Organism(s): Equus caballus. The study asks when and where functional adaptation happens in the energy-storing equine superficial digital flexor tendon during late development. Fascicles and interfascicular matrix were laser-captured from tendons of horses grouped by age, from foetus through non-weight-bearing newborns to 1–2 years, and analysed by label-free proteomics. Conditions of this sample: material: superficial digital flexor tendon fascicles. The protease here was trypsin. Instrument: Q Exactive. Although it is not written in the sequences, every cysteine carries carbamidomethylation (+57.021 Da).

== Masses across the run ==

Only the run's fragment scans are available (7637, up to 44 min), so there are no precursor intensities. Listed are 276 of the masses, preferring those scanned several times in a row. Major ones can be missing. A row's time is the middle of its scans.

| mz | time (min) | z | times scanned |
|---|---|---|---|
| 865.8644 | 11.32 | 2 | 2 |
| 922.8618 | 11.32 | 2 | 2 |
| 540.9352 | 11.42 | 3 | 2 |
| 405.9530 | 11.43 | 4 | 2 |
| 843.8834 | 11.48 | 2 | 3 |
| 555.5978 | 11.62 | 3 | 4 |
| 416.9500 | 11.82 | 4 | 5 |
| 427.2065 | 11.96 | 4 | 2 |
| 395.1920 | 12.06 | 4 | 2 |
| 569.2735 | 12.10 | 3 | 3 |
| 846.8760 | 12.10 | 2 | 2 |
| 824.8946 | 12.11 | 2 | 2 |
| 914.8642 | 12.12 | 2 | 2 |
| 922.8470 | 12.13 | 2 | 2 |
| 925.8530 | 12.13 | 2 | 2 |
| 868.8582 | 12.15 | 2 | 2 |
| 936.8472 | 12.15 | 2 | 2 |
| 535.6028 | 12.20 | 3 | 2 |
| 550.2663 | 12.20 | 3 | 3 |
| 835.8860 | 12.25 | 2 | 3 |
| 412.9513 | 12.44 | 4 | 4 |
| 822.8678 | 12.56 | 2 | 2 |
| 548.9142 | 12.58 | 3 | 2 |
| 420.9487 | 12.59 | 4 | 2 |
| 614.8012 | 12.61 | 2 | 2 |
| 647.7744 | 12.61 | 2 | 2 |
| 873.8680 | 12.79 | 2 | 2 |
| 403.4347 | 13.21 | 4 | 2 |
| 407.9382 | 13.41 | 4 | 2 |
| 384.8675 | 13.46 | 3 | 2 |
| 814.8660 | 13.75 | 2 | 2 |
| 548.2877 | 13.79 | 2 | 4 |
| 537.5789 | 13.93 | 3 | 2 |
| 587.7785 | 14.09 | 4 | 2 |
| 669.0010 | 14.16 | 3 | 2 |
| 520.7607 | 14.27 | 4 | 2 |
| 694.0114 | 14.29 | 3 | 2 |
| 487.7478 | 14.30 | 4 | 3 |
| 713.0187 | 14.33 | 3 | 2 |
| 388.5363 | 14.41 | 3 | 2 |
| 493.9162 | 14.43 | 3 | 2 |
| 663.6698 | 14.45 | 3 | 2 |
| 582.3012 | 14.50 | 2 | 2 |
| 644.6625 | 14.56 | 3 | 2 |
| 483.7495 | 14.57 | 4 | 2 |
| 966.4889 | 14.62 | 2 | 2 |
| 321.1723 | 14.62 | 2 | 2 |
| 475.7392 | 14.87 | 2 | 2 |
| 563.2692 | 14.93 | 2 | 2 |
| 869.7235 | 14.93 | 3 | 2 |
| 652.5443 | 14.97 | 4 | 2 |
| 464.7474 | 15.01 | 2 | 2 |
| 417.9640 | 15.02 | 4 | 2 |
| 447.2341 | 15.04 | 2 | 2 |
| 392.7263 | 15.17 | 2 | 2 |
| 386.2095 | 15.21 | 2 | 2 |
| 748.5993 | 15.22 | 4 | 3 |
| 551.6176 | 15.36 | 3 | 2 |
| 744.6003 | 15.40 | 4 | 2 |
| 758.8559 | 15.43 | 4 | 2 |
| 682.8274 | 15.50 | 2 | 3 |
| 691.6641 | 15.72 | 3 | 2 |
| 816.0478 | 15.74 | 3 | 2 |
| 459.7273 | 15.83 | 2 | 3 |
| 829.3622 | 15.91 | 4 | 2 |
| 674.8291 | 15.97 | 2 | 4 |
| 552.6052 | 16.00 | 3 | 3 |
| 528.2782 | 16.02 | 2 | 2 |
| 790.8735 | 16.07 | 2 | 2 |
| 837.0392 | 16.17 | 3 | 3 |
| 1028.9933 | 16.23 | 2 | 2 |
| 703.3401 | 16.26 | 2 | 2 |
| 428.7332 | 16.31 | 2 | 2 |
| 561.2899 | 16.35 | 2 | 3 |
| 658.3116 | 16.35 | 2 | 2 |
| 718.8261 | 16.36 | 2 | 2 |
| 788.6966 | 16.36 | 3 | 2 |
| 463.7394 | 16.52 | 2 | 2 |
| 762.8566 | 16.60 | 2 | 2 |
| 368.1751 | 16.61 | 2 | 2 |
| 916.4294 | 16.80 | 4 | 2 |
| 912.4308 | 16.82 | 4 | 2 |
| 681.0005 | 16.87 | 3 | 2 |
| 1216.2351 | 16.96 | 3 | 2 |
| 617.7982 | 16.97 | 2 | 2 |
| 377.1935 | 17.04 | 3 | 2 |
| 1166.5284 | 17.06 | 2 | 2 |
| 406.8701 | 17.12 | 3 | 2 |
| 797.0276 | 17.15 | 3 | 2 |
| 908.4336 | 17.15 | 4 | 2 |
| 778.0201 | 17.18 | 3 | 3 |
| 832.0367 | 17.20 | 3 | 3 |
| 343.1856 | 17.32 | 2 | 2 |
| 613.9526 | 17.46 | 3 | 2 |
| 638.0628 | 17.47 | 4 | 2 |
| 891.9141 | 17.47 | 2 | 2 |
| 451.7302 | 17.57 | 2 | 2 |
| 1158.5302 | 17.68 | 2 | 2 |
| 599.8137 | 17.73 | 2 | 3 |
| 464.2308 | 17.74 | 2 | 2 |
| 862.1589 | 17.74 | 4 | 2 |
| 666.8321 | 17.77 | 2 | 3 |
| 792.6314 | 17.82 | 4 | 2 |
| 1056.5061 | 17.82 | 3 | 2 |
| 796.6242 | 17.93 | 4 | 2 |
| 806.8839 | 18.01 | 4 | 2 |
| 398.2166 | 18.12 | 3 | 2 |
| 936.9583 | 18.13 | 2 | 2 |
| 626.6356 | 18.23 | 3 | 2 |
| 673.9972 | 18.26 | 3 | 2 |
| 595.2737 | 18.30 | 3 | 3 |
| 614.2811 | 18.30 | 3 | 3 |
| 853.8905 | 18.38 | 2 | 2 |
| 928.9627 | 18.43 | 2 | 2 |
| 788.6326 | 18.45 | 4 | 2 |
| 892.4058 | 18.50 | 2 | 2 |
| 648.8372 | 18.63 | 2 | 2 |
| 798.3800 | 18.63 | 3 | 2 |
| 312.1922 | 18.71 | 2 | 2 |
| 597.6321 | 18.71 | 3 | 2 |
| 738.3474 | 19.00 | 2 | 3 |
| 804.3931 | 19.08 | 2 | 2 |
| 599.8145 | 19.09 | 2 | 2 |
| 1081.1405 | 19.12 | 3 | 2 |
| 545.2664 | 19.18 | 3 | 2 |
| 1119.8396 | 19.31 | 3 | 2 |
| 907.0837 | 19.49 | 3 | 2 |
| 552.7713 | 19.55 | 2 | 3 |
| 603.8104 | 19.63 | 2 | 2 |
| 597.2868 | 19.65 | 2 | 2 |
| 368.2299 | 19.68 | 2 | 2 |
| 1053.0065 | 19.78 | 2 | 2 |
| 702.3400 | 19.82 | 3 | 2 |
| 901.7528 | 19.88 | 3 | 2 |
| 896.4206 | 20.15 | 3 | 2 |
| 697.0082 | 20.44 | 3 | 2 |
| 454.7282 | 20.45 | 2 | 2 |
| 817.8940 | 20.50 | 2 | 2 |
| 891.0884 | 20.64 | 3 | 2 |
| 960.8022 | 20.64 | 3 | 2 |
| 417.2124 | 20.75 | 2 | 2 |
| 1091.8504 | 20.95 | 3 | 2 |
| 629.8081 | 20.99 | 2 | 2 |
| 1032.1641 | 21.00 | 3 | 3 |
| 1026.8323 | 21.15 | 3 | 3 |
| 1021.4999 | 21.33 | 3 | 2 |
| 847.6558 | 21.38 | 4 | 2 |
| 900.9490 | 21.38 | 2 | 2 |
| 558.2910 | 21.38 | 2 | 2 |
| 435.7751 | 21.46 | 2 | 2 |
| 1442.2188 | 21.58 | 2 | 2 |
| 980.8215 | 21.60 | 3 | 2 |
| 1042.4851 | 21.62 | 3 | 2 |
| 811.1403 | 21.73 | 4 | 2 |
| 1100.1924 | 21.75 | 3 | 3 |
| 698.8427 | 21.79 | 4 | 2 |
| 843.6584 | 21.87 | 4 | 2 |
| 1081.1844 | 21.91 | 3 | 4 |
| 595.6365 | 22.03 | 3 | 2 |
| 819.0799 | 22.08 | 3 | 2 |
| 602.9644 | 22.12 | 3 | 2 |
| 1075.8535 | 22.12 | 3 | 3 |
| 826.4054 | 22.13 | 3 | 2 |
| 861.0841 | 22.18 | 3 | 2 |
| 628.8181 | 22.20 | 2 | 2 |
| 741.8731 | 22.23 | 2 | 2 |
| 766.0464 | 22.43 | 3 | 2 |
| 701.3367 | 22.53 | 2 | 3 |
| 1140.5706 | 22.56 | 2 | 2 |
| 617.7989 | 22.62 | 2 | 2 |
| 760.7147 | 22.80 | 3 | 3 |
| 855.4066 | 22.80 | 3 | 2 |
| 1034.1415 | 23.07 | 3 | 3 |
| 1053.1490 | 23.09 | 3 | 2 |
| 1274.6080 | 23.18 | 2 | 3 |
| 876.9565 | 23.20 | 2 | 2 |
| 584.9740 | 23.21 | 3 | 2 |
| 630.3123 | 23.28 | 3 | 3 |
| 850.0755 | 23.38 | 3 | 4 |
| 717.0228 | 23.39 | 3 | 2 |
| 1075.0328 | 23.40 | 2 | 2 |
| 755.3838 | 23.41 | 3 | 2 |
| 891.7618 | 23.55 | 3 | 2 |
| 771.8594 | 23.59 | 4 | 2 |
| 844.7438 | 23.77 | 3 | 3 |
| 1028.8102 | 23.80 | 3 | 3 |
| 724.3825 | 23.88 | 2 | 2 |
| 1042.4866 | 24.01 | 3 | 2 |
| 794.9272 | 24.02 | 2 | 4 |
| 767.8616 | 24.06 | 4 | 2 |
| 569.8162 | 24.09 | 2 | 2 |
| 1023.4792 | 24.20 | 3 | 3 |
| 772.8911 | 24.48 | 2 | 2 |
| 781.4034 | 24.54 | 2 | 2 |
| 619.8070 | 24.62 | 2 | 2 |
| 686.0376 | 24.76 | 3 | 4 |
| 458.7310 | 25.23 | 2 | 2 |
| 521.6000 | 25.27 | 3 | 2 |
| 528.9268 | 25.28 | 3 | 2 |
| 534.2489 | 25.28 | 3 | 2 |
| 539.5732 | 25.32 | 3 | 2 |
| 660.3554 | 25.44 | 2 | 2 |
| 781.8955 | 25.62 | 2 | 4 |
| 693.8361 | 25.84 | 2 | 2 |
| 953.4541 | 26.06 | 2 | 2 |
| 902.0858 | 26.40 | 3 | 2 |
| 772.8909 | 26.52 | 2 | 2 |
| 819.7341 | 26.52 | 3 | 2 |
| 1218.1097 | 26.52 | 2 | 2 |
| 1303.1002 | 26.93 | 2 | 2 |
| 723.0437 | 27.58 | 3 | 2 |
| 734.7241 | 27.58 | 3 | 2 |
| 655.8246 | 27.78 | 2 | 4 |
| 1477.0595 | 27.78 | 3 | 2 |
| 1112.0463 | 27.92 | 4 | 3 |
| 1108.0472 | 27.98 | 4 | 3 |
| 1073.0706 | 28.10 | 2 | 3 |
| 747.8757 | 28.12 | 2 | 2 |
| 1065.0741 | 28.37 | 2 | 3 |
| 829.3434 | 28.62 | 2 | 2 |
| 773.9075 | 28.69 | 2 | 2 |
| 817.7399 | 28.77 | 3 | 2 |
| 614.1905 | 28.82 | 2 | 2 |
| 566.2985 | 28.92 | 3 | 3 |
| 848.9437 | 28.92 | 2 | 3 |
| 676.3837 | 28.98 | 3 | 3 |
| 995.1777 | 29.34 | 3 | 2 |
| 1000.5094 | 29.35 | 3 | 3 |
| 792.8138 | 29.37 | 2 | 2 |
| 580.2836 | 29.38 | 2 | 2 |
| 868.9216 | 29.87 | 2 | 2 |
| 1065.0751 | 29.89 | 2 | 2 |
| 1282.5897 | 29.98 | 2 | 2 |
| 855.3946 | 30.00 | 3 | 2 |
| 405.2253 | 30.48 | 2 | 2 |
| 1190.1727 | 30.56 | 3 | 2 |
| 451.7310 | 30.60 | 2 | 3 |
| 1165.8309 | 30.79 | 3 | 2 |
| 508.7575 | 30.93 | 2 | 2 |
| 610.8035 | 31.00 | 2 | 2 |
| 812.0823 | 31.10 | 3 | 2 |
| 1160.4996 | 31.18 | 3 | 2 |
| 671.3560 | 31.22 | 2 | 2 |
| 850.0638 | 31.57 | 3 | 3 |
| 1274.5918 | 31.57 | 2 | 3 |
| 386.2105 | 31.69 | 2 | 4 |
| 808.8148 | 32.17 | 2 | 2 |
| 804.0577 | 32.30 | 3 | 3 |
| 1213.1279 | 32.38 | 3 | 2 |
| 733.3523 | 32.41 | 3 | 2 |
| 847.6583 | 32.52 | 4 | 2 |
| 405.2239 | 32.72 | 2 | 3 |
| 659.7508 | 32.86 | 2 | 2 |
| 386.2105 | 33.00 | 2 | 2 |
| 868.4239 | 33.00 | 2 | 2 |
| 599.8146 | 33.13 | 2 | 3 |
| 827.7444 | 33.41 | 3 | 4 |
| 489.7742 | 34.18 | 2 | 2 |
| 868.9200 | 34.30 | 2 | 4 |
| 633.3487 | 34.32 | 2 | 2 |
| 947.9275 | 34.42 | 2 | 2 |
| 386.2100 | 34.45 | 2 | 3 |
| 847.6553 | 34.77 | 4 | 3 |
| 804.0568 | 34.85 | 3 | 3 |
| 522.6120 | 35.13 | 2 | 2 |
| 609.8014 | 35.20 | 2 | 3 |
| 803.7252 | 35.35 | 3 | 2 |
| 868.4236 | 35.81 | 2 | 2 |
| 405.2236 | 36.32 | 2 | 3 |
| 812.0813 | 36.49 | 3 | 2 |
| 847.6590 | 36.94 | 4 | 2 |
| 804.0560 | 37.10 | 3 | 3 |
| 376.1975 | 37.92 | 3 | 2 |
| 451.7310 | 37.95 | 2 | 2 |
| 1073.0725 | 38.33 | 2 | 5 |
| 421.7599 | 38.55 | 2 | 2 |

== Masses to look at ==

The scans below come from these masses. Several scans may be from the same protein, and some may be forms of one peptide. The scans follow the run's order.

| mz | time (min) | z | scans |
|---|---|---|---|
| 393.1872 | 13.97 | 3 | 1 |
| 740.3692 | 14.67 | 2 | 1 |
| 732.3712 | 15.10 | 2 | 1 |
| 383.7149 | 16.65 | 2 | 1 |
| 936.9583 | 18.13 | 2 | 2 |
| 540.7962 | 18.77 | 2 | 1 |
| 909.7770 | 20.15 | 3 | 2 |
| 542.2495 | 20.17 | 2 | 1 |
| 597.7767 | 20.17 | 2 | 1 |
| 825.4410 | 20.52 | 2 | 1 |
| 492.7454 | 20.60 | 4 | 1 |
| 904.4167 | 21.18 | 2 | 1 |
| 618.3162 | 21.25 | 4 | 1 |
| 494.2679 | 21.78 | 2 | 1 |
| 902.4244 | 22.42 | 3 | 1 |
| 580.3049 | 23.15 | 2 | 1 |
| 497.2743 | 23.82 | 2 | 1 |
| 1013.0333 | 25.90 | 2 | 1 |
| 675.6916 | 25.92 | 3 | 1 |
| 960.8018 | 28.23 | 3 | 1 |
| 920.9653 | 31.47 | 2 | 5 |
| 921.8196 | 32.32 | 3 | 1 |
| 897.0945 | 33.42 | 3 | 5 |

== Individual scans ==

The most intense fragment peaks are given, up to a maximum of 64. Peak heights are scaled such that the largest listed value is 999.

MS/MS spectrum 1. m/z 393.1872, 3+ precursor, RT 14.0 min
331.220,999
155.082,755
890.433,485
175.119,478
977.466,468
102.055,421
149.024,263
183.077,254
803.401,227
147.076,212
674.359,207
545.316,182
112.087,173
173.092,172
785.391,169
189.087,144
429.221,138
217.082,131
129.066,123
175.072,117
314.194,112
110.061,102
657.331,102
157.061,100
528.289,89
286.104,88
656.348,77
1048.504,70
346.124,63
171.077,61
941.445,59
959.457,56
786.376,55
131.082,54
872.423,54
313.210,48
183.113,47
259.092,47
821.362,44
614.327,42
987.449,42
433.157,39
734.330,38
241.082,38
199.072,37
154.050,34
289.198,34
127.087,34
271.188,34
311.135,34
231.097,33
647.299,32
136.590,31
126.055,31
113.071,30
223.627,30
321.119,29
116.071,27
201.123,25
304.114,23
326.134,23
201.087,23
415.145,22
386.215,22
Ions assigned: 102.055 = a1, 112.087 = immonium R-NH3, 147.076 = int SS-CO, 157.061 = int SS-H2O, 173.092 = a2, 175.072 = int SS, 175.119 = y1, 183.077 = b2-H2O, 189.087 = int SE-CO, 199.072 = int SE-H2O, 201.087 = b2, 217.082 = int SE, 223.627 = y3^2+, 231.097 = int EE-CO, 241.082 = int EE-H2O, 259.092 = int EE, 286.104 = int SSE-H2O, 304.114 = int SSE, 313.210 = y2-H2O, 314.194 = y2-NH3, 331.220 = y2, 346.124 = int SEE, 429.221 = y3-NH3, 433.157 = int SSEE, 528.289 = y4-NH3, 545.316 = y4, 656.348 = y5-H2O, 657.331 = y5-NH3, 674.359 = y5, 785.391 = y6-H2O, 786.376 = y6-NH3, 803.401 = y6, 872.423 = y7-H2O, 890.433 = y7, 959.457 = y8-H2O, 977.466 = y8, 1048.504 = y9
Proposed peptide: EASSEEVDRR
Estimated confidence: high, 99%
Alternatives: none close
Protein: Collagen alpha-1(VI) chain (COL6A1, A0A3Q2KM06)

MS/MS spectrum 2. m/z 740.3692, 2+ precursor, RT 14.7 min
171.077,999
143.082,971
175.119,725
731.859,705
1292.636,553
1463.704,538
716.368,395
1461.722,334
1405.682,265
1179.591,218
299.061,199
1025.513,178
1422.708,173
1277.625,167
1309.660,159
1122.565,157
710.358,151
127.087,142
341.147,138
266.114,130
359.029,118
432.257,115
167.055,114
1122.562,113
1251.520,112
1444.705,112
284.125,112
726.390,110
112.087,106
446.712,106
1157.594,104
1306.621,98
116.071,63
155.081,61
Ions assigned: 112.087 = immonium R-NH3, 127.087 = int GP-CO, 143.082 = a2, 155.081 = int GP, 171.077 = b2, 175.119 = y1, 266.114 = b3-H2O, 284.125 = b3, 341.147 = b4, 432.257 = y4, 716.368 = y7, 731.859 = precursor-NH3^2+, 1025.513 = y10-NH3, 1122.565 = y11-NH3, 1179.591 = y12-NH3, 1292.636 = y13-NH3, 1309.660 = y13, 1405.682 = y14-NH3, 1422.708 = y14
Proposed peptide: GP(ox)P(ox)GPP(ox)GRP(ox)GNSGIR
Estimated confidence: medium, 75%
Alternatives: something unlisted (very low, 25%)
Protein: Collagen alpha-1(XII) chain (COL12A1, A0A3Q2HPX3), if the peptide is right

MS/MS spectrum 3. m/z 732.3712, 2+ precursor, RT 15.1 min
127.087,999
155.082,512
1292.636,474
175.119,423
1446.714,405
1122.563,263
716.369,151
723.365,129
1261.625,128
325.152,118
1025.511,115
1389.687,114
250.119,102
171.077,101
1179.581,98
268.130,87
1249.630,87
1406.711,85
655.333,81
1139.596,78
Ions assigned: 127.087 = a2, 155.082 = b2, 171.077 = int P(ox)G, 175.119 = y1, 250.119 = b3-H2O, 268.130 = b3, 325.152 = b4, 655.333 = y13^2+, 716.369 = y7, 723.365 = precursor-H2O^2+, 1025.511 = y10-NH3, 1122.563 = y11-NH3, 1139.596 = y11, 1179.581 = y12-NH3, 1292.636 = y13-NH3, 1389.687 = y14-NH3, 1406.711 = y14
Proposed peptide: GPP(ox)GPP(ox)GRP(ox)GNSGIR
Estimated confidence: low, 40%
Alternatives: something unlisted (low, 60%)
Protein: Collagen alpha-1(XII) chain (COL12A1, A0A3Q2HPX3), if the peptide is right

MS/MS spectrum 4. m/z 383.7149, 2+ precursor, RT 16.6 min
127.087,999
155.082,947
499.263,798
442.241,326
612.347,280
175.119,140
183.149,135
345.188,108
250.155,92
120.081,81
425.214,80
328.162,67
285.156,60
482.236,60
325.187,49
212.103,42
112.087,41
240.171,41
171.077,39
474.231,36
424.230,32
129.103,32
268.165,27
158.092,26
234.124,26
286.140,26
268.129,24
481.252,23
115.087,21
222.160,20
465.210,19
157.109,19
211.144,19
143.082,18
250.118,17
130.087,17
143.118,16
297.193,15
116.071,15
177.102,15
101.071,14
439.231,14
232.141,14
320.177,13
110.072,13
Ions assigned: 112.087 = immonium R-NH3, 127.087 = a2, 143.082 = int P(ox)G-CO, 155.082 = b2, 157.109 = y1-H2O, 158.092 = y1-NH3, 171.077 = int P(ox)G, 175.119 = y1, 183.149 = int PI-CO, 211.144 = int PI, 232.141 = y2, 240.171 = a3, 250.155 = b3-H2O, 268.129 = int GPP(ox), 268.165 = b3, 297.193 = a4, 325.187 = b4, 328.162 = y3-NH3, 345.188 = y3, 424.230 = y4-H2O, 425.214 = y4-NH3, 442.241 = y4, 482.236 = y5-NH3, 499.263 = y5, 612.347 = y6
Proposed peptide: GPIGPP(ox)GR
Estimated confidence: medium, 70%
Alternatives: GPLGPP(ox)GR (very low, 5%); something unlisted (very low, 25%)
Leucine and isoleucine cannot be told apart here.
Protein: Collagen type V alpha 2 chain (COL5A2, A0A9L0RVK7), if the peptide is right

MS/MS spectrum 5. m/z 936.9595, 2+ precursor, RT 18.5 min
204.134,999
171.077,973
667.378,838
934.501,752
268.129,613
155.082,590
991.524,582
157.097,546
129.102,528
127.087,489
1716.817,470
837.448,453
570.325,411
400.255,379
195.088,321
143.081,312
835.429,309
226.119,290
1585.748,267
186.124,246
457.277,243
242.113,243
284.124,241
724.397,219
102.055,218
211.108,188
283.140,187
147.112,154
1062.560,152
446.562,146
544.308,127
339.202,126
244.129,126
Ions assigned: 127.087 = int GP-CO, 129.102 = a2, 143.081 = int GP(ox)-CO, 147.112 = y1, 155.082 = int GP, 157.097 = b2, 171.077 = int GP(ox), 186.124 = y2-H2O, 204.134 = y2, 211.108 = int PP(ox), 226.119 = int AGP, 268.129 = int GPP(ox), 284.124 = int GP(ox)P(ox), 400.255 = y4, 457.277 = y5, 570.325 = y6, 667.378 = y7, 724.397 = y8, 837.448 = y9, 934.501 = y10, 991.524 = y11, 1062.560 = y12, 1585.748 = y18-H2O, 1716.817 = y19
Proposed peptide: VGP(ox)P(ox)GP(ox)SGNAGPP(ox)GPP(ox)GPVGK
Estimated confidence: medium, 70%
Alternatives: something unlisted (very low, 30%)
Protein: Collagen type I alpha 1 chain (COL1A1, A0A9L0RB71), if the peptide is right

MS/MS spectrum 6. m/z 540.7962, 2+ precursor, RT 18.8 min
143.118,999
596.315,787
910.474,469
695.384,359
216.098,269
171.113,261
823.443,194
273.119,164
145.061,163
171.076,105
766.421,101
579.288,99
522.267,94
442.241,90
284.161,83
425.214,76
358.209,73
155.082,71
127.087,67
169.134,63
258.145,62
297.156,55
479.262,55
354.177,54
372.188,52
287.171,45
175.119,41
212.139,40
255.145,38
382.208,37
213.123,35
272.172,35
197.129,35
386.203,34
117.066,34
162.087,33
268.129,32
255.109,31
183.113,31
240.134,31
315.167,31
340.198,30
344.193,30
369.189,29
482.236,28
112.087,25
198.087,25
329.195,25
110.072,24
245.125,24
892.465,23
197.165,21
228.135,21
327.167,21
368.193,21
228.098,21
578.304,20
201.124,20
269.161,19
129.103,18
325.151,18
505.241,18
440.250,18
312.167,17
Ions assigned: 112.087 = immonium R-NH3, 117.066 = int SG-CO, 127.087 = int GP-CO, 143.118 = a2, 145.061 = int SG, 155.082 = int GP, 171.076 = int P(ox)G, 171.113 = b2, 175.119 = y1, 183.113 = int IS-H2O, 198.087 = int SGA-H2O, 201.124 = int IS, 216.098 = int SGA, 228.135 = int GAV, 240.134 = b3-H2O, 255.145 = y2-NH3, 258.145 = b3, 268.129 = int GPP(ox), 272.172 = y2, 287.171 = a4, 297.156 = b4-H2O, 312.167 = y3-NH3, 315.167 = b4, 325.151 = int GPP(ox)G, 329.195 = y3, 358.209 = a5, 368.193 = b5-H2O, 386.203 = b5, 425.214 = y4-NH3, 442.241 = y4, 522.267 = y5-NH3, 579.288 = y6-NH3, 596.315 = y6, 695.384 = y7, 766.421 = y8, 823.443 = y9, 892.465 = y10-H2O, 910.474 = y10
Proposed peptide: GISGAVGPP(ox)GPR
Estimated confidence: medium, 75%
Alternatives: something unlisted (very low, 25%)
Protein: Collagen alpha-1(XII) chain (COL12A1, A0A3Q2HPX3), if the peptide is right

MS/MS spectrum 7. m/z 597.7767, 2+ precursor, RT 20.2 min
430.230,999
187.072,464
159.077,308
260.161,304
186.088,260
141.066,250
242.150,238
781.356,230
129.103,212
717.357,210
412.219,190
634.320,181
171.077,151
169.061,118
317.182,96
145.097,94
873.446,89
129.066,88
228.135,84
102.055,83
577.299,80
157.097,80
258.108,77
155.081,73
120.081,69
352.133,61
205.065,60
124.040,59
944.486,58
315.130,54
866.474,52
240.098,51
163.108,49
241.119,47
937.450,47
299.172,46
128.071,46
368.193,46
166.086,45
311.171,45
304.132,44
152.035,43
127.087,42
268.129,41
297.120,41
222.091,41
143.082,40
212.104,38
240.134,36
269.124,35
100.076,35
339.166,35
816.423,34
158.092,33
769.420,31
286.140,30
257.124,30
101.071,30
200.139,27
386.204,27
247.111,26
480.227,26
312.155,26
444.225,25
Ions assigned: 120.081 = immonium F, 129.103 = y1-H2O, 242.150 = y2-H2O, 260.161 = y2, 299.172 = y3-H2O, 317.182 = y3, 412.219 = y4-H2O, 430.230 = y4, 577.299 = y5, 634.320 = y6
Proposed peptide: GFPGDSGFP(ox)GP(ox)K
Estimated confidence: low, 40%
Alternatives: something unlisted (low, 60%)
Protein: Collagen type IV alpha 6 chain (COL4A6, A0A5F5Q253), if the peptide is right

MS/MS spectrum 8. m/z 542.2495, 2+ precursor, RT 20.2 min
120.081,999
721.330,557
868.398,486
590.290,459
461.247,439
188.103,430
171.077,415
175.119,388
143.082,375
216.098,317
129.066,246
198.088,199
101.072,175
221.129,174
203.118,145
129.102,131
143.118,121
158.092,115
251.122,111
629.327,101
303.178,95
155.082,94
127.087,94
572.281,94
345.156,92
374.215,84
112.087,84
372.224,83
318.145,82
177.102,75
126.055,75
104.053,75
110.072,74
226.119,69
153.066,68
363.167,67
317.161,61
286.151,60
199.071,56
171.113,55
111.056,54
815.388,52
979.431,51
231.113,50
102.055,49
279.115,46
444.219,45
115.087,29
Ions assigned: 101.072 = int AG-CO, 102.055 = immonium E, 104.053 = immonium M, 112.087 = immonium R-NH3, 120.081 = immonium F, 129.066 = int AG, 158.092 = y1-NH3, 175.119 = y1, 188.103 = a2, 198.088 = b2-H2O, 199.071 = b2-NH3, 216.098 = b2, 251.122 = int FM-CO, 279.115 = int FM, 286.151 = y3-NH3, 303.178 = y3, 345.156 = b3-H2O, 363.167 = b3, 374.215 = y4, 444.219 = y5-NH3, 461.247 = y5, 572.281 = y6-H2O, 590.290 = y6, 721.330 = y7, 868.398 = y8
Proposed peptide: NTFMESAGAR
Estimated confidence: high, 99%
Alternatives: none close
Protein: Collagen alpha-1(XII) chain (COL12A1, A0A3Q2HPX3)

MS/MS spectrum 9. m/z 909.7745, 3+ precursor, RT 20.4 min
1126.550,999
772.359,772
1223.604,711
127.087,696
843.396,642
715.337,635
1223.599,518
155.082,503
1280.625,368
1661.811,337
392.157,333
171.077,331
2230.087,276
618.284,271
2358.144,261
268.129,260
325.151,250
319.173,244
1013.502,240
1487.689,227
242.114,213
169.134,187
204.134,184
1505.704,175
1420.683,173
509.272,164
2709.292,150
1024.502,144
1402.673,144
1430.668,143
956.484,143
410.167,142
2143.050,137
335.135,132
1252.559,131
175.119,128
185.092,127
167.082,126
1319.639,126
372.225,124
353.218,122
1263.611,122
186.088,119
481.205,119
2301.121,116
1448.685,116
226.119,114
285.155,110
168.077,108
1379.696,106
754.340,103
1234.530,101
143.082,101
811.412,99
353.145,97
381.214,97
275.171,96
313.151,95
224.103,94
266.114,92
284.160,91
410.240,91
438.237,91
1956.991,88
Ions assigned: 127.087 = int GP-CO, 143.082 = int P(ox)G-CO, 155.082 = int GP, 167.082 = int PS-H2O, 168.077 = b2-H2O, 171.077 = int P(ox)G, 175.119 = y1, 185.092 = int PS, 186.088 = b2, 224.103 = int GPS-H2O, 226.119 = int AGP, 242.114 = int GPS, 266.114 = b3-NH3, 268.129 = int GPP(ox), 284.160 = int P(ox)GL, 313.151 = int PSGA, 319.173 = y3, 325.151 = int GPP(ox)G, 353.145 = b4-NH3, 381.214 = int PP(ox)GL, 410.167 = b5-NH3, 481.205 = b6-NH3, 509.272 = int PP(ox)GLAG, 618.284 = y6, 715.337 = y7, 772.359 = y8, 843.396 = y9, 956.484 = y10, 1013.502 = y11, 1126.550 = y12, 1223.604 = y13, 1280.625 = y14, 1379.696 = y15, 1430.668 = b16-NH3, 1487.689 = b17-NH3, 1956.991 = y21, 2143.050 = y23, 2230.087 = y24, 2301.121 = y25, 2358.144 = y26
Proposed peptide: QGPSGASGERGPP(ox)GPVGPP(ox)GLAGPP(ox)GESGR
Estimated confidence: medium, 65%
Alternatives: something unlisted (very low, 35%)
Protein: Collagen type I alpha 1 chain (COL1A1, A0A9L0RB71), if the peptide is right

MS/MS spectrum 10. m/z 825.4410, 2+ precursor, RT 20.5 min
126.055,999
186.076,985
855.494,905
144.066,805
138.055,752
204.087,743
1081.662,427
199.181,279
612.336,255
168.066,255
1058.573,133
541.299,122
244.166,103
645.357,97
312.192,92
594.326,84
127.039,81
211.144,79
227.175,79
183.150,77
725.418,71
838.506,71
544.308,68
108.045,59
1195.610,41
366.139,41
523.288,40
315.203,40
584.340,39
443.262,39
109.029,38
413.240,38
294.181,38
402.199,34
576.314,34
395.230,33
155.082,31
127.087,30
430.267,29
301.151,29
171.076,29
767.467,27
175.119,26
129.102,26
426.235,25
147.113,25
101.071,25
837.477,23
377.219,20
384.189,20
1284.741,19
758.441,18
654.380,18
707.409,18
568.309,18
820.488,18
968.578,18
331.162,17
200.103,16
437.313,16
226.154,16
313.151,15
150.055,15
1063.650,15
Ions assigned: 101.071 = immonium Q, 129.102 = y1-H2O, 138.055 = ox HexNAc fragment, 144.066 = ox HexNAc fragment, 147.113 = y1, 168.066 = ox HexNAc-2H2O, 183.150 = int IP-CO, 186.076 = ox HexNAc-H2O, 199.181 = a2, 200.103 = int QA, 204.087 = ox HexNAc, 211.144 = int IP, 226.154 = y2-H2O, 227.175 = b2, 244.166 = y2, 294.181 = int PLT-H2O, 301.151 = int TQA, 312.192 = int PLT, 313.151 = int TTQ-H2O, 315.203 = y3, 331.162 = int TTQ, 366.139 = ox HexHexNAc, 402.199 = int TTQA, 413.240 = int PLTT, 426.235 = y4-NH3, 437.313 = b4, 443.262 = y4, 541.299 = int PLTTQ, 544.308 = y5, 612.336 = int PLTTQA, 645.357 = y6, 758.441 = y7, 767.467 = b7, 820.488 = b8-H2O, 837.477 = y8-H2O, 838.506 = b8, 855.494 = y8, 968.578 = y9, 1081.662 = Y0, 1284.741 = Y1
Proposed peptide: LIPLTTQAPK + O-linked sugar of composition HexNAc2Hex1 (+568.212 Da) (site open)
Estimated confidence: fairly high, 90%
Alternatives: none close
Protein: Collagen alpha-1(XII) chain (COL12A1, A0A3Q2HPX3)

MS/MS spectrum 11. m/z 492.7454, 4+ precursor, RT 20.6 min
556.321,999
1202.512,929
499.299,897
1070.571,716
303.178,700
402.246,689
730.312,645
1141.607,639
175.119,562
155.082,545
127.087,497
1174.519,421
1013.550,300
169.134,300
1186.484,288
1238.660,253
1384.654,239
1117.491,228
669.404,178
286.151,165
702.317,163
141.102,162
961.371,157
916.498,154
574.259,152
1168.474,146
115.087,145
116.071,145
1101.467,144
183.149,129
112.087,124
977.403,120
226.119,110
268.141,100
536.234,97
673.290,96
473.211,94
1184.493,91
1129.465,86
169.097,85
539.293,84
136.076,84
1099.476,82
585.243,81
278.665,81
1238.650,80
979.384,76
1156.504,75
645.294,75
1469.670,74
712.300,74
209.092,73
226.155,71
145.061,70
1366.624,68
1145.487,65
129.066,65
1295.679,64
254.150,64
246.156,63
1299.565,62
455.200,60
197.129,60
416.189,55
Ions assigned: -
Proposed peptide: not identified

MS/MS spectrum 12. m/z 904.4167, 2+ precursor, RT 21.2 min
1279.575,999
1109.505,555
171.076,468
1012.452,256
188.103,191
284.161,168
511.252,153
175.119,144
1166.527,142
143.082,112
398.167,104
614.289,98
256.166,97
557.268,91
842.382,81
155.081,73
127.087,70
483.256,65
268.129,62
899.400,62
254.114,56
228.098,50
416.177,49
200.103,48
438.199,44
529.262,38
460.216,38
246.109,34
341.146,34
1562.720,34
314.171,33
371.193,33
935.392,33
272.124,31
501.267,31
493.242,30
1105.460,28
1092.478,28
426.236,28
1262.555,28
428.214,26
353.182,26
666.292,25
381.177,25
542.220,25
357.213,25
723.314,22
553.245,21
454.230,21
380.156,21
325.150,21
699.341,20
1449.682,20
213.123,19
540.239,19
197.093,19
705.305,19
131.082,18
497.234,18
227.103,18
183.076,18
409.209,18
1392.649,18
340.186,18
Ions assigned: 127.087 = int GP-CO, 143.082 = int P(ox)G-CO, 155.081 = int GP, 171.076 = int P(ox)G, 175.119 = y1, 228.098 = b3-H2O, 246.109 = b3, 254.114 = int GTP(ox)-H2O, 268.129 = int P(ox)GP, 272.124 = int GTP(ox), 284.161 = int P(ox)GL, 325.150 = int GPP(ox)G, 341.146 = b4-H2O, 381.177 = int P(ox)GPP(ox), 398.167 = b5-H2O, 416.177 = b5, 438.199 = int P(ox)GPP(ox)G, 454.230 = int P(ox)GLP(ox)G, 460.216 = y4, 501.267 = a6, 511.252 = b6-H2O, 529.262 = b6, 540.239 = y5-NH3, 553.245 = int PP(ox)GPMG, 557.268 = y5, 614.289 = y6, 842.382 = y8, 899.400 = y9, 1012.452 = y10, 1092.478 = y11-NH3, 1109.505 = y11, 1166.527 = y12, 1262.555 = y13-NH3, 1279.575 = y13, 1392.649 = y14, 1449.682 = y15, 1562.720 = y16
Proposed peptide: SGTP(ox)GLP(ox)GPP(ox)GPMGPP(ox)GDR
Estimated confidence: medium, 75%
Alternatives: something unlisted (very low, 25%)
Protein: Collagen alpha-1(XII) chain (COL12A1, A0A3Q2HPX3), if the peptide is right

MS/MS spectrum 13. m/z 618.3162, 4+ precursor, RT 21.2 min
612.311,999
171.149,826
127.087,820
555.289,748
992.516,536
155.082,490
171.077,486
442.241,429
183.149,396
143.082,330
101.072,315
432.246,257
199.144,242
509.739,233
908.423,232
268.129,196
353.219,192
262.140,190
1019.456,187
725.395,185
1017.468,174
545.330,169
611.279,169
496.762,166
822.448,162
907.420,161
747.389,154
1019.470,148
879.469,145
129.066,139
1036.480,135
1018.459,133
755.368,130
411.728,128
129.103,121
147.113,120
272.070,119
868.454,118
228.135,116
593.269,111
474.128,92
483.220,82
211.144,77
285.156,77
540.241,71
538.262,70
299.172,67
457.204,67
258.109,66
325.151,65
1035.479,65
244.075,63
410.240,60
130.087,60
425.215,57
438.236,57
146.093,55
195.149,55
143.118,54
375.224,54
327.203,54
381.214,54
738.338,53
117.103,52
Ions assigned: 101.072 = int AG-CO, 127.087 = a2, 129.066 = int AG, 143.082 = int P(ox)G-CO, 155.082 = b2, 171.077 = int P(ox)G, 183.149 = int PI-CO, 211.144 = int PI, 228.135 = int LN, 258.109 = int P(ox)GS, 268.129 = b3, 285.156 = int GLN, 299.172 = int P(ox)GK, 325.151 = b4, 381.214 = int LP(ox)GP, 411.728 = y8^2+, 425.215 = y4-NH3, 438.236 = int P(ox)GPIG, 442.241 = y4, 457.204 = int P(ox)GSAGA, 483.220 = b6, 496.762 = y10^2+, 538.262 = y5-NH3, 540.241 = b7, 555.289 = y5, 593.269 = b8-H2O, 611.279 = b8, 612.311 = y6, 725.395 = y7, 822.448 = y8, 879.469 = y9, 992.516 = y10
Proposed peptide: GPP(ox)GSAGAP(ox)GKDGLNGLP(ox)GPIGP(ox)P(ox)GPR
Estimated confidence: low, 60%
Alternatives: something unlisted (low, 40%)
Protein: Collagen type I alpha 1 chain (COL1A1, A0A9L0RB71), if the peptide is right

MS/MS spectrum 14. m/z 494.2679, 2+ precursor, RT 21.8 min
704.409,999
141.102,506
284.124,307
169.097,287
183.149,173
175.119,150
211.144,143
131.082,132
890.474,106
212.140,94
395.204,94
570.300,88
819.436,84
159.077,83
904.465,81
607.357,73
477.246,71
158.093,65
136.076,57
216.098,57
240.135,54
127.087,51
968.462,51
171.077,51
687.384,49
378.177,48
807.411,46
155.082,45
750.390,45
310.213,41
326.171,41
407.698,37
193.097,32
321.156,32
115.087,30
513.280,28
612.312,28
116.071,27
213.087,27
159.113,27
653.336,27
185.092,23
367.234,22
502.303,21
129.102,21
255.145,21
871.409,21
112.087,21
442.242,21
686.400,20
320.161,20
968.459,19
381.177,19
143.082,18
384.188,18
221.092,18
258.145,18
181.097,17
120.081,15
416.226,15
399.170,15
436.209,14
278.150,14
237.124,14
Ions assigned: 112.087 = immonium R-NH3, 136.076 = immonium Y, 141.102 = a2, 158.093 = y1-NH3, 169.097 = b2, 175.119 = y1, 183.149 = int PI-CO, 185.092 = int DP-CO, 193.097 = int GY-CO, 211.144 = int PI, 213.087 = int DP, 221.092 = int GY, 284.124 = b3, 310.213 = int PIV, 320.161 = int VGY, 321.156 = y2-NH3, 326.171 = int DPI, 367.234 = int PIVG, 378.177 = y3-NH3, 381.177 = b4, 395.204 = y3, 477.246 = y4-NH3, 607.357 = y5, 687.384 = y6-NH3, 704.409 = y6, 819.436 = y7, 890.474 = y8
Proposed peptide: PADPIVGYR
Estimated confidence: high, 99%
Alternatives: none close
Protein: Collagen alpha-1(XII) chain (COL12A1, A0A3Q2HPX3)

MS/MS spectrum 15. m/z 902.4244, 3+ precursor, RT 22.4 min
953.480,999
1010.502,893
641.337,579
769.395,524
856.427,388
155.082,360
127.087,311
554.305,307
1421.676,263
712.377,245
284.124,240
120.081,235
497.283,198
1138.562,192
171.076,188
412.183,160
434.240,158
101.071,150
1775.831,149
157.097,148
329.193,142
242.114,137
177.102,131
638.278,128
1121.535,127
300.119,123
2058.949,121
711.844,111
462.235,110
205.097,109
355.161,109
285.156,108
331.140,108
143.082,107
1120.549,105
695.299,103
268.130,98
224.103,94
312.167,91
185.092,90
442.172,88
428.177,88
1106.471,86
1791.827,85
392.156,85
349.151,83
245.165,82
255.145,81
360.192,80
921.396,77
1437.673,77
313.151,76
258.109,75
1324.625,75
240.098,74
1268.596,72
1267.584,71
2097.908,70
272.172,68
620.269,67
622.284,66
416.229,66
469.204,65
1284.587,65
Ions assigned: 101.071 = immonium Q, 120.081 = immonium F, 127.087 = int GP-CO, 143.082 = int P(ox)G-CO, 155.082 = int GP, 157.097 = int PS-CO, 171.076 = int P(ox)G, 177.102 = a2, 185.092 = int PS, 205.097 = b2, 224.103 = int GPS-H2O, 240.098 = int EQ-H2O, 242.114 = int GPS, 255.145 = y2-NH3, 258.109 = int EQ, 268.130 = int GPP(ox), 272.172 = y2, 300.119 = int P(ox)GE, 312.167 = y3-NH3, 313.151 = int PSGA, 329.193 = y3, 331.140 = b4-H2O, 349.151 = b4, 355.161 = int PP(ox)GS, 412.183 = int EQGP, 428.177 = int P(ox)GEQ, 434.240 = a5, 462.235 = b5, 497.283 = y5, 554.305 = y6, 641.337 = y7, 712.377 = y8, 769.395 = y9, 856.427 = y10, 953.480 = y11, 1010.502 = y12, 1120.549 = y13-H2O, 1121.535 = y13-NH3, 1138.562 = y13, 1268.596 = b14, 1324.625 = y15, 1437.673 = y16, 1791.827 = y20, 2058.949 = y23
Proposed peptide: GFSGLQGPP(ox)GPP(ox)GSP(ox)GEQGPSGASGPAGPR
Estimated confidence: low, 50%
Alternatives: GFSGLQGPP(ox)GP(ox)P(ox)GSPGEQGPSGASGPAGPR (very low, 5%); GFSGLQGP(ox)P(ox)GPP(ox)GSPGEQGPSGASGPAGPR (very low, 5%); something unlisted (low, 40%)
Same sequence; the site is what is uncertain.
Protein: Collagen type I alpha 1 chain (COL1A1, A0A9L0RB71), if the peptide is right

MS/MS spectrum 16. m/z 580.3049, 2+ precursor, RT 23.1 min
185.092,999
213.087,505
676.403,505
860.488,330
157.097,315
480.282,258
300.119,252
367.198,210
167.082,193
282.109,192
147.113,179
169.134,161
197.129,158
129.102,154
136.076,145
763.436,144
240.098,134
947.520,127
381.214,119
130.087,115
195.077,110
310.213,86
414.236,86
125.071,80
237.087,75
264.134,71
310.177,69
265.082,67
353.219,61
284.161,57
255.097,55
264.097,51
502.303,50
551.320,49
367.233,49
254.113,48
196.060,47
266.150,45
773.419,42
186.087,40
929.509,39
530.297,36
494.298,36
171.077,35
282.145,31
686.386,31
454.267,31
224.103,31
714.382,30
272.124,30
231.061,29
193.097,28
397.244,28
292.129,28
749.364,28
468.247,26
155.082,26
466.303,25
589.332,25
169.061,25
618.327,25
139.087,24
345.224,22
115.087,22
Ions assigned: 129.102 = y1-H2O, 130.087 = y1-NH3, 136.076 = immonium Y, 147.113 = y1, 169.134 = int PV-CO, 185.092 = a2, 195.077 = b2-H2O, 197.129 = int PV, 213.087 = b2, 264.134 = int PSP-H2O, 266.150 = int SPV-H2O, 272.124 = a3, 282.109 = b3-H2O, 282.145 = int PSP, 284.161 = int SPV, 300.119 = b3, 310.177 = y2, 310.213 = int PVL, 367.198 = y3, 367.233 = int PVLG, 381.214 = int PSPV, 397.244 = int SPVL, 480.282 = y4, 494.298 = int PSPVL, 530.297 = int PVLGY, 551.320 = int PSPVLG, 676.403 = y6, 763.436 = y7, 860.488 = y8, 929.509 = y9-H2O, 947.520 = y9
Proposed peptide: DPSPSPVLGYK
Estimated confidence: high, 99%
Alternatives: none close
Protein: Collagen alpha-1(XII) chain (COL12A1, A0A3Q2HPX3)

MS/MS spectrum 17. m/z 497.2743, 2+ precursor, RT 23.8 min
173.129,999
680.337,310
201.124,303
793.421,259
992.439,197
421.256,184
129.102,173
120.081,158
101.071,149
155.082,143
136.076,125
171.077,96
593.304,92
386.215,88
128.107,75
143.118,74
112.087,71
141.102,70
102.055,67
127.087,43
Ions assigned: 112.087 = immonium R-NH3, 120.081 = immonium F, 173.129 = a2, 201.124 = b2, 421.256 = y3, 593.304 = y5, 680.337 = y6, 793.421 = y7
Proposed peptide: TVLSGDFVR
Estimated confidence: high, 98%
Alternatives: none close
Protein: peptidylprolyl isomerase (FKBP9, F7CXW7)

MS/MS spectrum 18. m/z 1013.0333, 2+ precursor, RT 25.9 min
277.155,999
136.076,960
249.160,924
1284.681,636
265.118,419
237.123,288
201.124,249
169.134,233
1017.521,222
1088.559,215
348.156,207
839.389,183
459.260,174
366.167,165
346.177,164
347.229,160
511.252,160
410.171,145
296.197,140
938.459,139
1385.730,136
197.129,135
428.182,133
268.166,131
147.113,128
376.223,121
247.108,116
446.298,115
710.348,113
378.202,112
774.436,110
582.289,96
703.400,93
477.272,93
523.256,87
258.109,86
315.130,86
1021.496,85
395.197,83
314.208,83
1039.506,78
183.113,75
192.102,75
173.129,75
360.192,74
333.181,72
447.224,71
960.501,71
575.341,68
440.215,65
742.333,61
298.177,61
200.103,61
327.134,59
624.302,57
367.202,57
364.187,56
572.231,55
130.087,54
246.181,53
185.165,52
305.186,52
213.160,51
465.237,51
Ions assigned: 130.087 = y1-NH3, 136.076 = immonium Y, 147.113 = y1, 169.134 = int PV-CO, 173.129 = int VT-CO, 183.113 = int VT-H2O, 185.165 = int LV-CO, 197.129 = int PV, 200.103 = int AQ, 201.124 = int VT, 213.160 = int LV, 237.123 = int TY-CO, 246.181 = y2, 247.108 = int TY-H2O, 249.160 = a2, 258.109 = int QE, 265.118 = int TY, 268.166 = int PVA, 277.155 = b2, 296.197 = int LVT-H2O, 298.177 = int TPV, 314.208 = int LVT, 315.130 = int AGGE, 346.177 = int VTY-H2O, 347.229 = y3, 348.156 = int TYT-H2O, 364.187 = int VTY, 366.167 = int TYT, 376.223 = b3, 446.298 = y4, 459.260 = b4-H2O, 465.237 = int VTYT, 477.272 = b4, 511.252 = int PVAGGE, 575.341 = y5, 703.400 = y6, 774.436 = y7, 960.501 = y9, 1017.521 = y10, 1088.559 = y11, 1284.681 = y13, 1385.730 = y14
Proposed peptide: YLVTYTPVAGGEAQEVTVK
Estimated confidence: high, 99%
Alternatives: none close
Protein: Collagen alpha-1(XII) chain (COL12A1, A0A3Q2HPX3)

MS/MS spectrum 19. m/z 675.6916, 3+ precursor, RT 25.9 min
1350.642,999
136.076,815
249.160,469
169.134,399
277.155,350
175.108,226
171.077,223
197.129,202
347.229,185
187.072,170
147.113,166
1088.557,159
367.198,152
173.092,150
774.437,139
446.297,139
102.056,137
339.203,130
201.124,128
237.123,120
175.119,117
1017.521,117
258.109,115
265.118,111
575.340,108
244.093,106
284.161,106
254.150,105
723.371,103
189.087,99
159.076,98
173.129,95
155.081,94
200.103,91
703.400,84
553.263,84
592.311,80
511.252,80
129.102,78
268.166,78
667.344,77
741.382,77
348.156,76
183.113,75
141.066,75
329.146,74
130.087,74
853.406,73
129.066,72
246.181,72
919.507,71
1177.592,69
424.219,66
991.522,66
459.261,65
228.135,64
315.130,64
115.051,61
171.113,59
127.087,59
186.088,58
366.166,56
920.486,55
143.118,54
The same neutral mass as scan 18, at another charge and at about the same time. The peaks in common include that scan's y2, y3, y4, y5, y6, y7, y10 and y11.
Ions assigned: 102.056 = immonium E, 129.102 = y1-H2O, 130.087 = y1-NH3, 136.076 = immonium Y, 147.113 = y1, 186.088 = int AGG, 228.135 = int VAG, 244.093 = int GGE, 246.181 = y2, 249.160 = a2, 258.109 = int GEA, 268.166 = int PVA, 277.155 = b2, 315.130 = int AGGE, 329.146 = int EAQ, 347.229 = y3, 348.156 = int TYT-H2O, 366.166 = int TYT, 446.297 = y4, 459.261 = b4-H2O, 511.252 = int PVAGGE, 575.340 = y5, 703.400 = y6, 723.371 = b6-H2O, 741.382 = b6, 774.437 = y7, 1017.521 = y10, 1088.557 = y11
Proposed peptide: YLVTYTPVAGGEAQEVTVK
Estimated confidence: high, 99%
Alternatives: none close
Protein: Collagen alpha-1(XII) chain (COL12A1, A0A3Q2HPX3)

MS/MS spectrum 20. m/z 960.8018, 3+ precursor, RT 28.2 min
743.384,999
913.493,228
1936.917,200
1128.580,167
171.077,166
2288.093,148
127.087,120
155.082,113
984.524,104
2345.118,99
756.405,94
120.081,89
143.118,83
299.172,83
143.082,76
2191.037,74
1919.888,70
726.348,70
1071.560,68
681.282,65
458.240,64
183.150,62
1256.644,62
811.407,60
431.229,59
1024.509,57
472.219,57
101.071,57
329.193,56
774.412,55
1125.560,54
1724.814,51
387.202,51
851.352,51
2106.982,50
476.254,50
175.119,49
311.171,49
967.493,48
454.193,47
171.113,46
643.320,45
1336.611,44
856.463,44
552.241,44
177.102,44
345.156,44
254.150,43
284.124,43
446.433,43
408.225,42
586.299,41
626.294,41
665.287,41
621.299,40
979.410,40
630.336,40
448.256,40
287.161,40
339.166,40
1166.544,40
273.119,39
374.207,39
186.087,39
Ions assigned: 101.071 = immonium Q, 120.081 = immonium F, 127.087 = int GP-CO, 143.082 = int P(ox)G-CO, 143.118 = int GL-CO, 155.082 = int GP, 171.077 = int P(ox)G, 171.113 = int GL, 175.119 = y1, 177.102 = a2, 186.087 = int QG, 273.119 = int QGS, 284.124 = int P(ox)GP(ox), 287.161 = y5^2+, 299.172 = int GLQ, 329.193 = y3, 345.156 = b4-H2O, 448.256 = a5, 458.240 = b5-H2O, 472.219 = int P(ox)GPFG, 476.254 = b5, 552.241 = int PP(ox)GP(ox)NG, 586.299 = b6-H2O, 630.336 = y6, 643.320 = b7-H2O, 743.384 = y7, 756.405 = b8-H2O, 774.412 = b8, 856.463 = y8, 913.493 = y9, 967.493 = y10-NH3, 984.524 = y10, 1024.509 = b11-NH3, 1071.560 = y11, 1128.580 = y12, 1256.644 = y13, 1919.888 = y20-NH3, 1936.917 = y20, 2106.982 = y22
Proposed peptide: GFTGLQGLP(ox)GPP(ox)GP(ox)NGEQGSAGIP(ox)GPFGPR
Estimated confidence: very low, 25%
Alternatives: GFTGLQGLP(ox)GP(ox)P(ox)GPNGEQGSAGIP(ox)GPFGPR (very low, 10%); something unlisted (medium, 65%)
Same sequence; the site is what is uncertain.
Protein: Collagen type V alpha 2 chain (COL5A2, A0A9L0RVK7), if the peptide is right

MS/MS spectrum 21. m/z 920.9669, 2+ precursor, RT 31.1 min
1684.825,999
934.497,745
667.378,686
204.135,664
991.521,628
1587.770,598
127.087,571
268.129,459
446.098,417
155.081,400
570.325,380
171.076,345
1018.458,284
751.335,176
Ions assigned: 127.087 = int GP-CO, 155.081 = int GP, 171.076 = int P(ox)G, 204.135 = y2, 268.129 = int GPP(ox), 570.325 = y6, 667.378 = y7, 934.497 = y10, 991.521 = y11, 1587.770 = y18, 1684.825 = y19
Proposed peptide: VGPP(ox)GPSGNAGPP(ox)GPP(ox)GPVGK
Estimated confidence: very low, 30%
Alternatives: something unlisted (medium, 70%)
Protein: Collagen type I alpha 1 chain (COL1A1, A0A9L0RB71), if the peptide is right

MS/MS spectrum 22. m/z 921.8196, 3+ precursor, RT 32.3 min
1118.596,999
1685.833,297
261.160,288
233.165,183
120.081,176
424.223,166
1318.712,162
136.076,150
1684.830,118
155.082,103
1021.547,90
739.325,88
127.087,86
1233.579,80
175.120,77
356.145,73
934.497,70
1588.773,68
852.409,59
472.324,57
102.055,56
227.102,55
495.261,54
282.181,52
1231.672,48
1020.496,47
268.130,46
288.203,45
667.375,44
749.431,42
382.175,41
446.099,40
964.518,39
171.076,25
Ions assigned: 102.055 = immonium E, 120.081 = immonium F, 127.087 = int GP-CO, 136.076 = immonium Y, 155.082 = int GP, 175.120 = y1, 227.102 = int PE, 233.165 = a2, 261.160 = b2, 288.203 = y2, 356.145 = int PEE, 382.175 = int FYA, 424.223 = b3, 472.324 = y4, 495.261 = b4, 749.431 = y6, 934.497 = y17-H2O^2+, 964.518 = y8, 1021.547 = y9, 1118.596 = y10, 1231.672 = y11, 1233.579 = b12, 1318.712 = y12
Proposed peptide: LFYAPTAGGPEELVSLPGNTNYAILR
Estimated confidence: high, 99%
Alternatives: none close
Protein: Collagen alpha-1(XII) chain (COL12A1, A0A3Q2HPX3)

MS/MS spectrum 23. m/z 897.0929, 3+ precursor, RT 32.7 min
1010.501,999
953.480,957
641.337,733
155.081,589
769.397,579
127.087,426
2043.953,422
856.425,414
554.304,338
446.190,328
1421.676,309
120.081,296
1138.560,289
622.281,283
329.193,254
Ions assigned: 120.081 = immonium F, 127.087 = int GP-CO, 155.081 = int GP, 329.193 = y3, 554.304 = y6, 641.337 = y7, 769.397 = y9, 856.425 = y10, 953.480 = y11, 1010.501 = y12, 1138.560 = y13, 1421.676 = y16
Proposed peptide: GFSGLQGPP(ox)GPP(ox)GSPGEQGPSGASGPAGPR
Estimated confidence: very low, 25%
Alternatives: something unlisted (medium, 75%)
Protein: Collagen type I alpha 1 chain (COL1A1, A0A9L0RB71), if the peptide is right

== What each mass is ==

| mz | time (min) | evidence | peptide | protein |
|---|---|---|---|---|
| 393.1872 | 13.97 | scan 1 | EASSEEVDRR | COL6A1 |
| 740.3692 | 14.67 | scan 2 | GP(ox)P(ox)GPP(ox)GRP(ox)GNSGIR (uncertain) | COL12A1, if the peptide is right |
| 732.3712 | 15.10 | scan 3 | GPP(ox)GPP(ox)GRP(ox)GNSGIR (only a guess) | COL12A1, if the peptide is right |
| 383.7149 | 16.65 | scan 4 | GPIGPP(ox)GR (uncertain) | COL5A2, if the peptide is right |
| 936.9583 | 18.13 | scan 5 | VGP(ox)P(ox)GP(ox)SGNAGPP(ox)GPP(ox)GPVGK (uncertain) | COL1A1, if the peptide is right |
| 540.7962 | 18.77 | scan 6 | GISGAVGPP(ox)GPR (uncertain) | COL12A1, if the peptide is right |
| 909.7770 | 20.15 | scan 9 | QGPSGASGERGPP(ox)GPVGPP(ox)GLAGPP(ox)GESGR (uncertain) | COL1A1, if the peptide is right |
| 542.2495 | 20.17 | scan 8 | NTFMESAGAR | COL12A1 |
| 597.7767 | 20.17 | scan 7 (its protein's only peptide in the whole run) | GFPGDSGFP(ox)GP(ox)K (only a guess) | COL4A6, if the peptide is right (rests on one peptide) |
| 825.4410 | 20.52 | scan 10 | LIPLTTQAPK + O-linked sugar of composition HexNAc2Hex1 (+568.212 Da) (site open) | COL12A1 |
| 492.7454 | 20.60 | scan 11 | unassigned | - |
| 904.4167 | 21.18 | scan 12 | SGTP(ox)GLP(ox)GPP(ox)GPMGPP(ox)GDR (uncertain) | COL12A1, if the peptide is right |
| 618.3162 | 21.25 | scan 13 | GPP(ox)GSAGAP(ox)GKDGLNGLP(ox)GPIGP(ox)P(ox)GPR (uncertain) | COL1A1, if the peptide is right |
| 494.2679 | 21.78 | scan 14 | PADPIVGYR | COL12A1 |
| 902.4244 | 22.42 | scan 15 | GFSGLQGPP(ox)GPP(ox)GSP(ox)GEQGPSGASGPAGPR (only a guess) | COL1A1, if the peptide is right |
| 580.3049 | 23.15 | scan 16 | DPSPSPVLGYK | COL12A1 |
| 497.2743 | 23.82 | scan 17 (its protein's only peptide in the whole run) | TVLSGDFVR | FKBP9 (rests on one peptide) |
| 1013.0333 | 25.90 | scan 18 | YLVTYTPVAGGEAQEVTVK | COL12A1 |
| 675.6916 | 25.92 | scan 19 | YLVTYTPVAGGEAQEVTVK | COL12A1 |
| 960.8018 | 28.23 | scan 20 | GFTGLQGLP(ox)GPP(ox)GP(ox)NGEQGSAGIP(ox)GPFGPR (only a guess) | COL5A2, if the peptide is right |
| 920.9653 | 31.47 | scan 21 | VGPP(ox)GPSGNAGPP(ox)GPP(ox)GPVGK (only a guess) | COL1A1, if the peptide is right |
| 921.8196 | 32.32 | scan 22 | LFYAPTAGGPEELVSLPGNTNYAILR | COL12A1 |
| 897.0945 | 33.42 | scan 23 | GFSGLQGPP(ox)GPP(ox)GSPGEQGPSGASGPAGPR (only a guess) | COL1A1, if the peptide is right |

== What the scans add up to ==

- Scans 8, 10, 14, 16, 18, 19 and 22: 6 peptides of Collagen alpha-1(XII) chain (COL12A1, A0A3Q2HPX3). These scans cover residues 48-56, 229-238, 844-862, 1746-1755, 1878-1903 and 2139-2149 of its 3120 residues. Scans 2, 3, 6 and 12 may belong here too.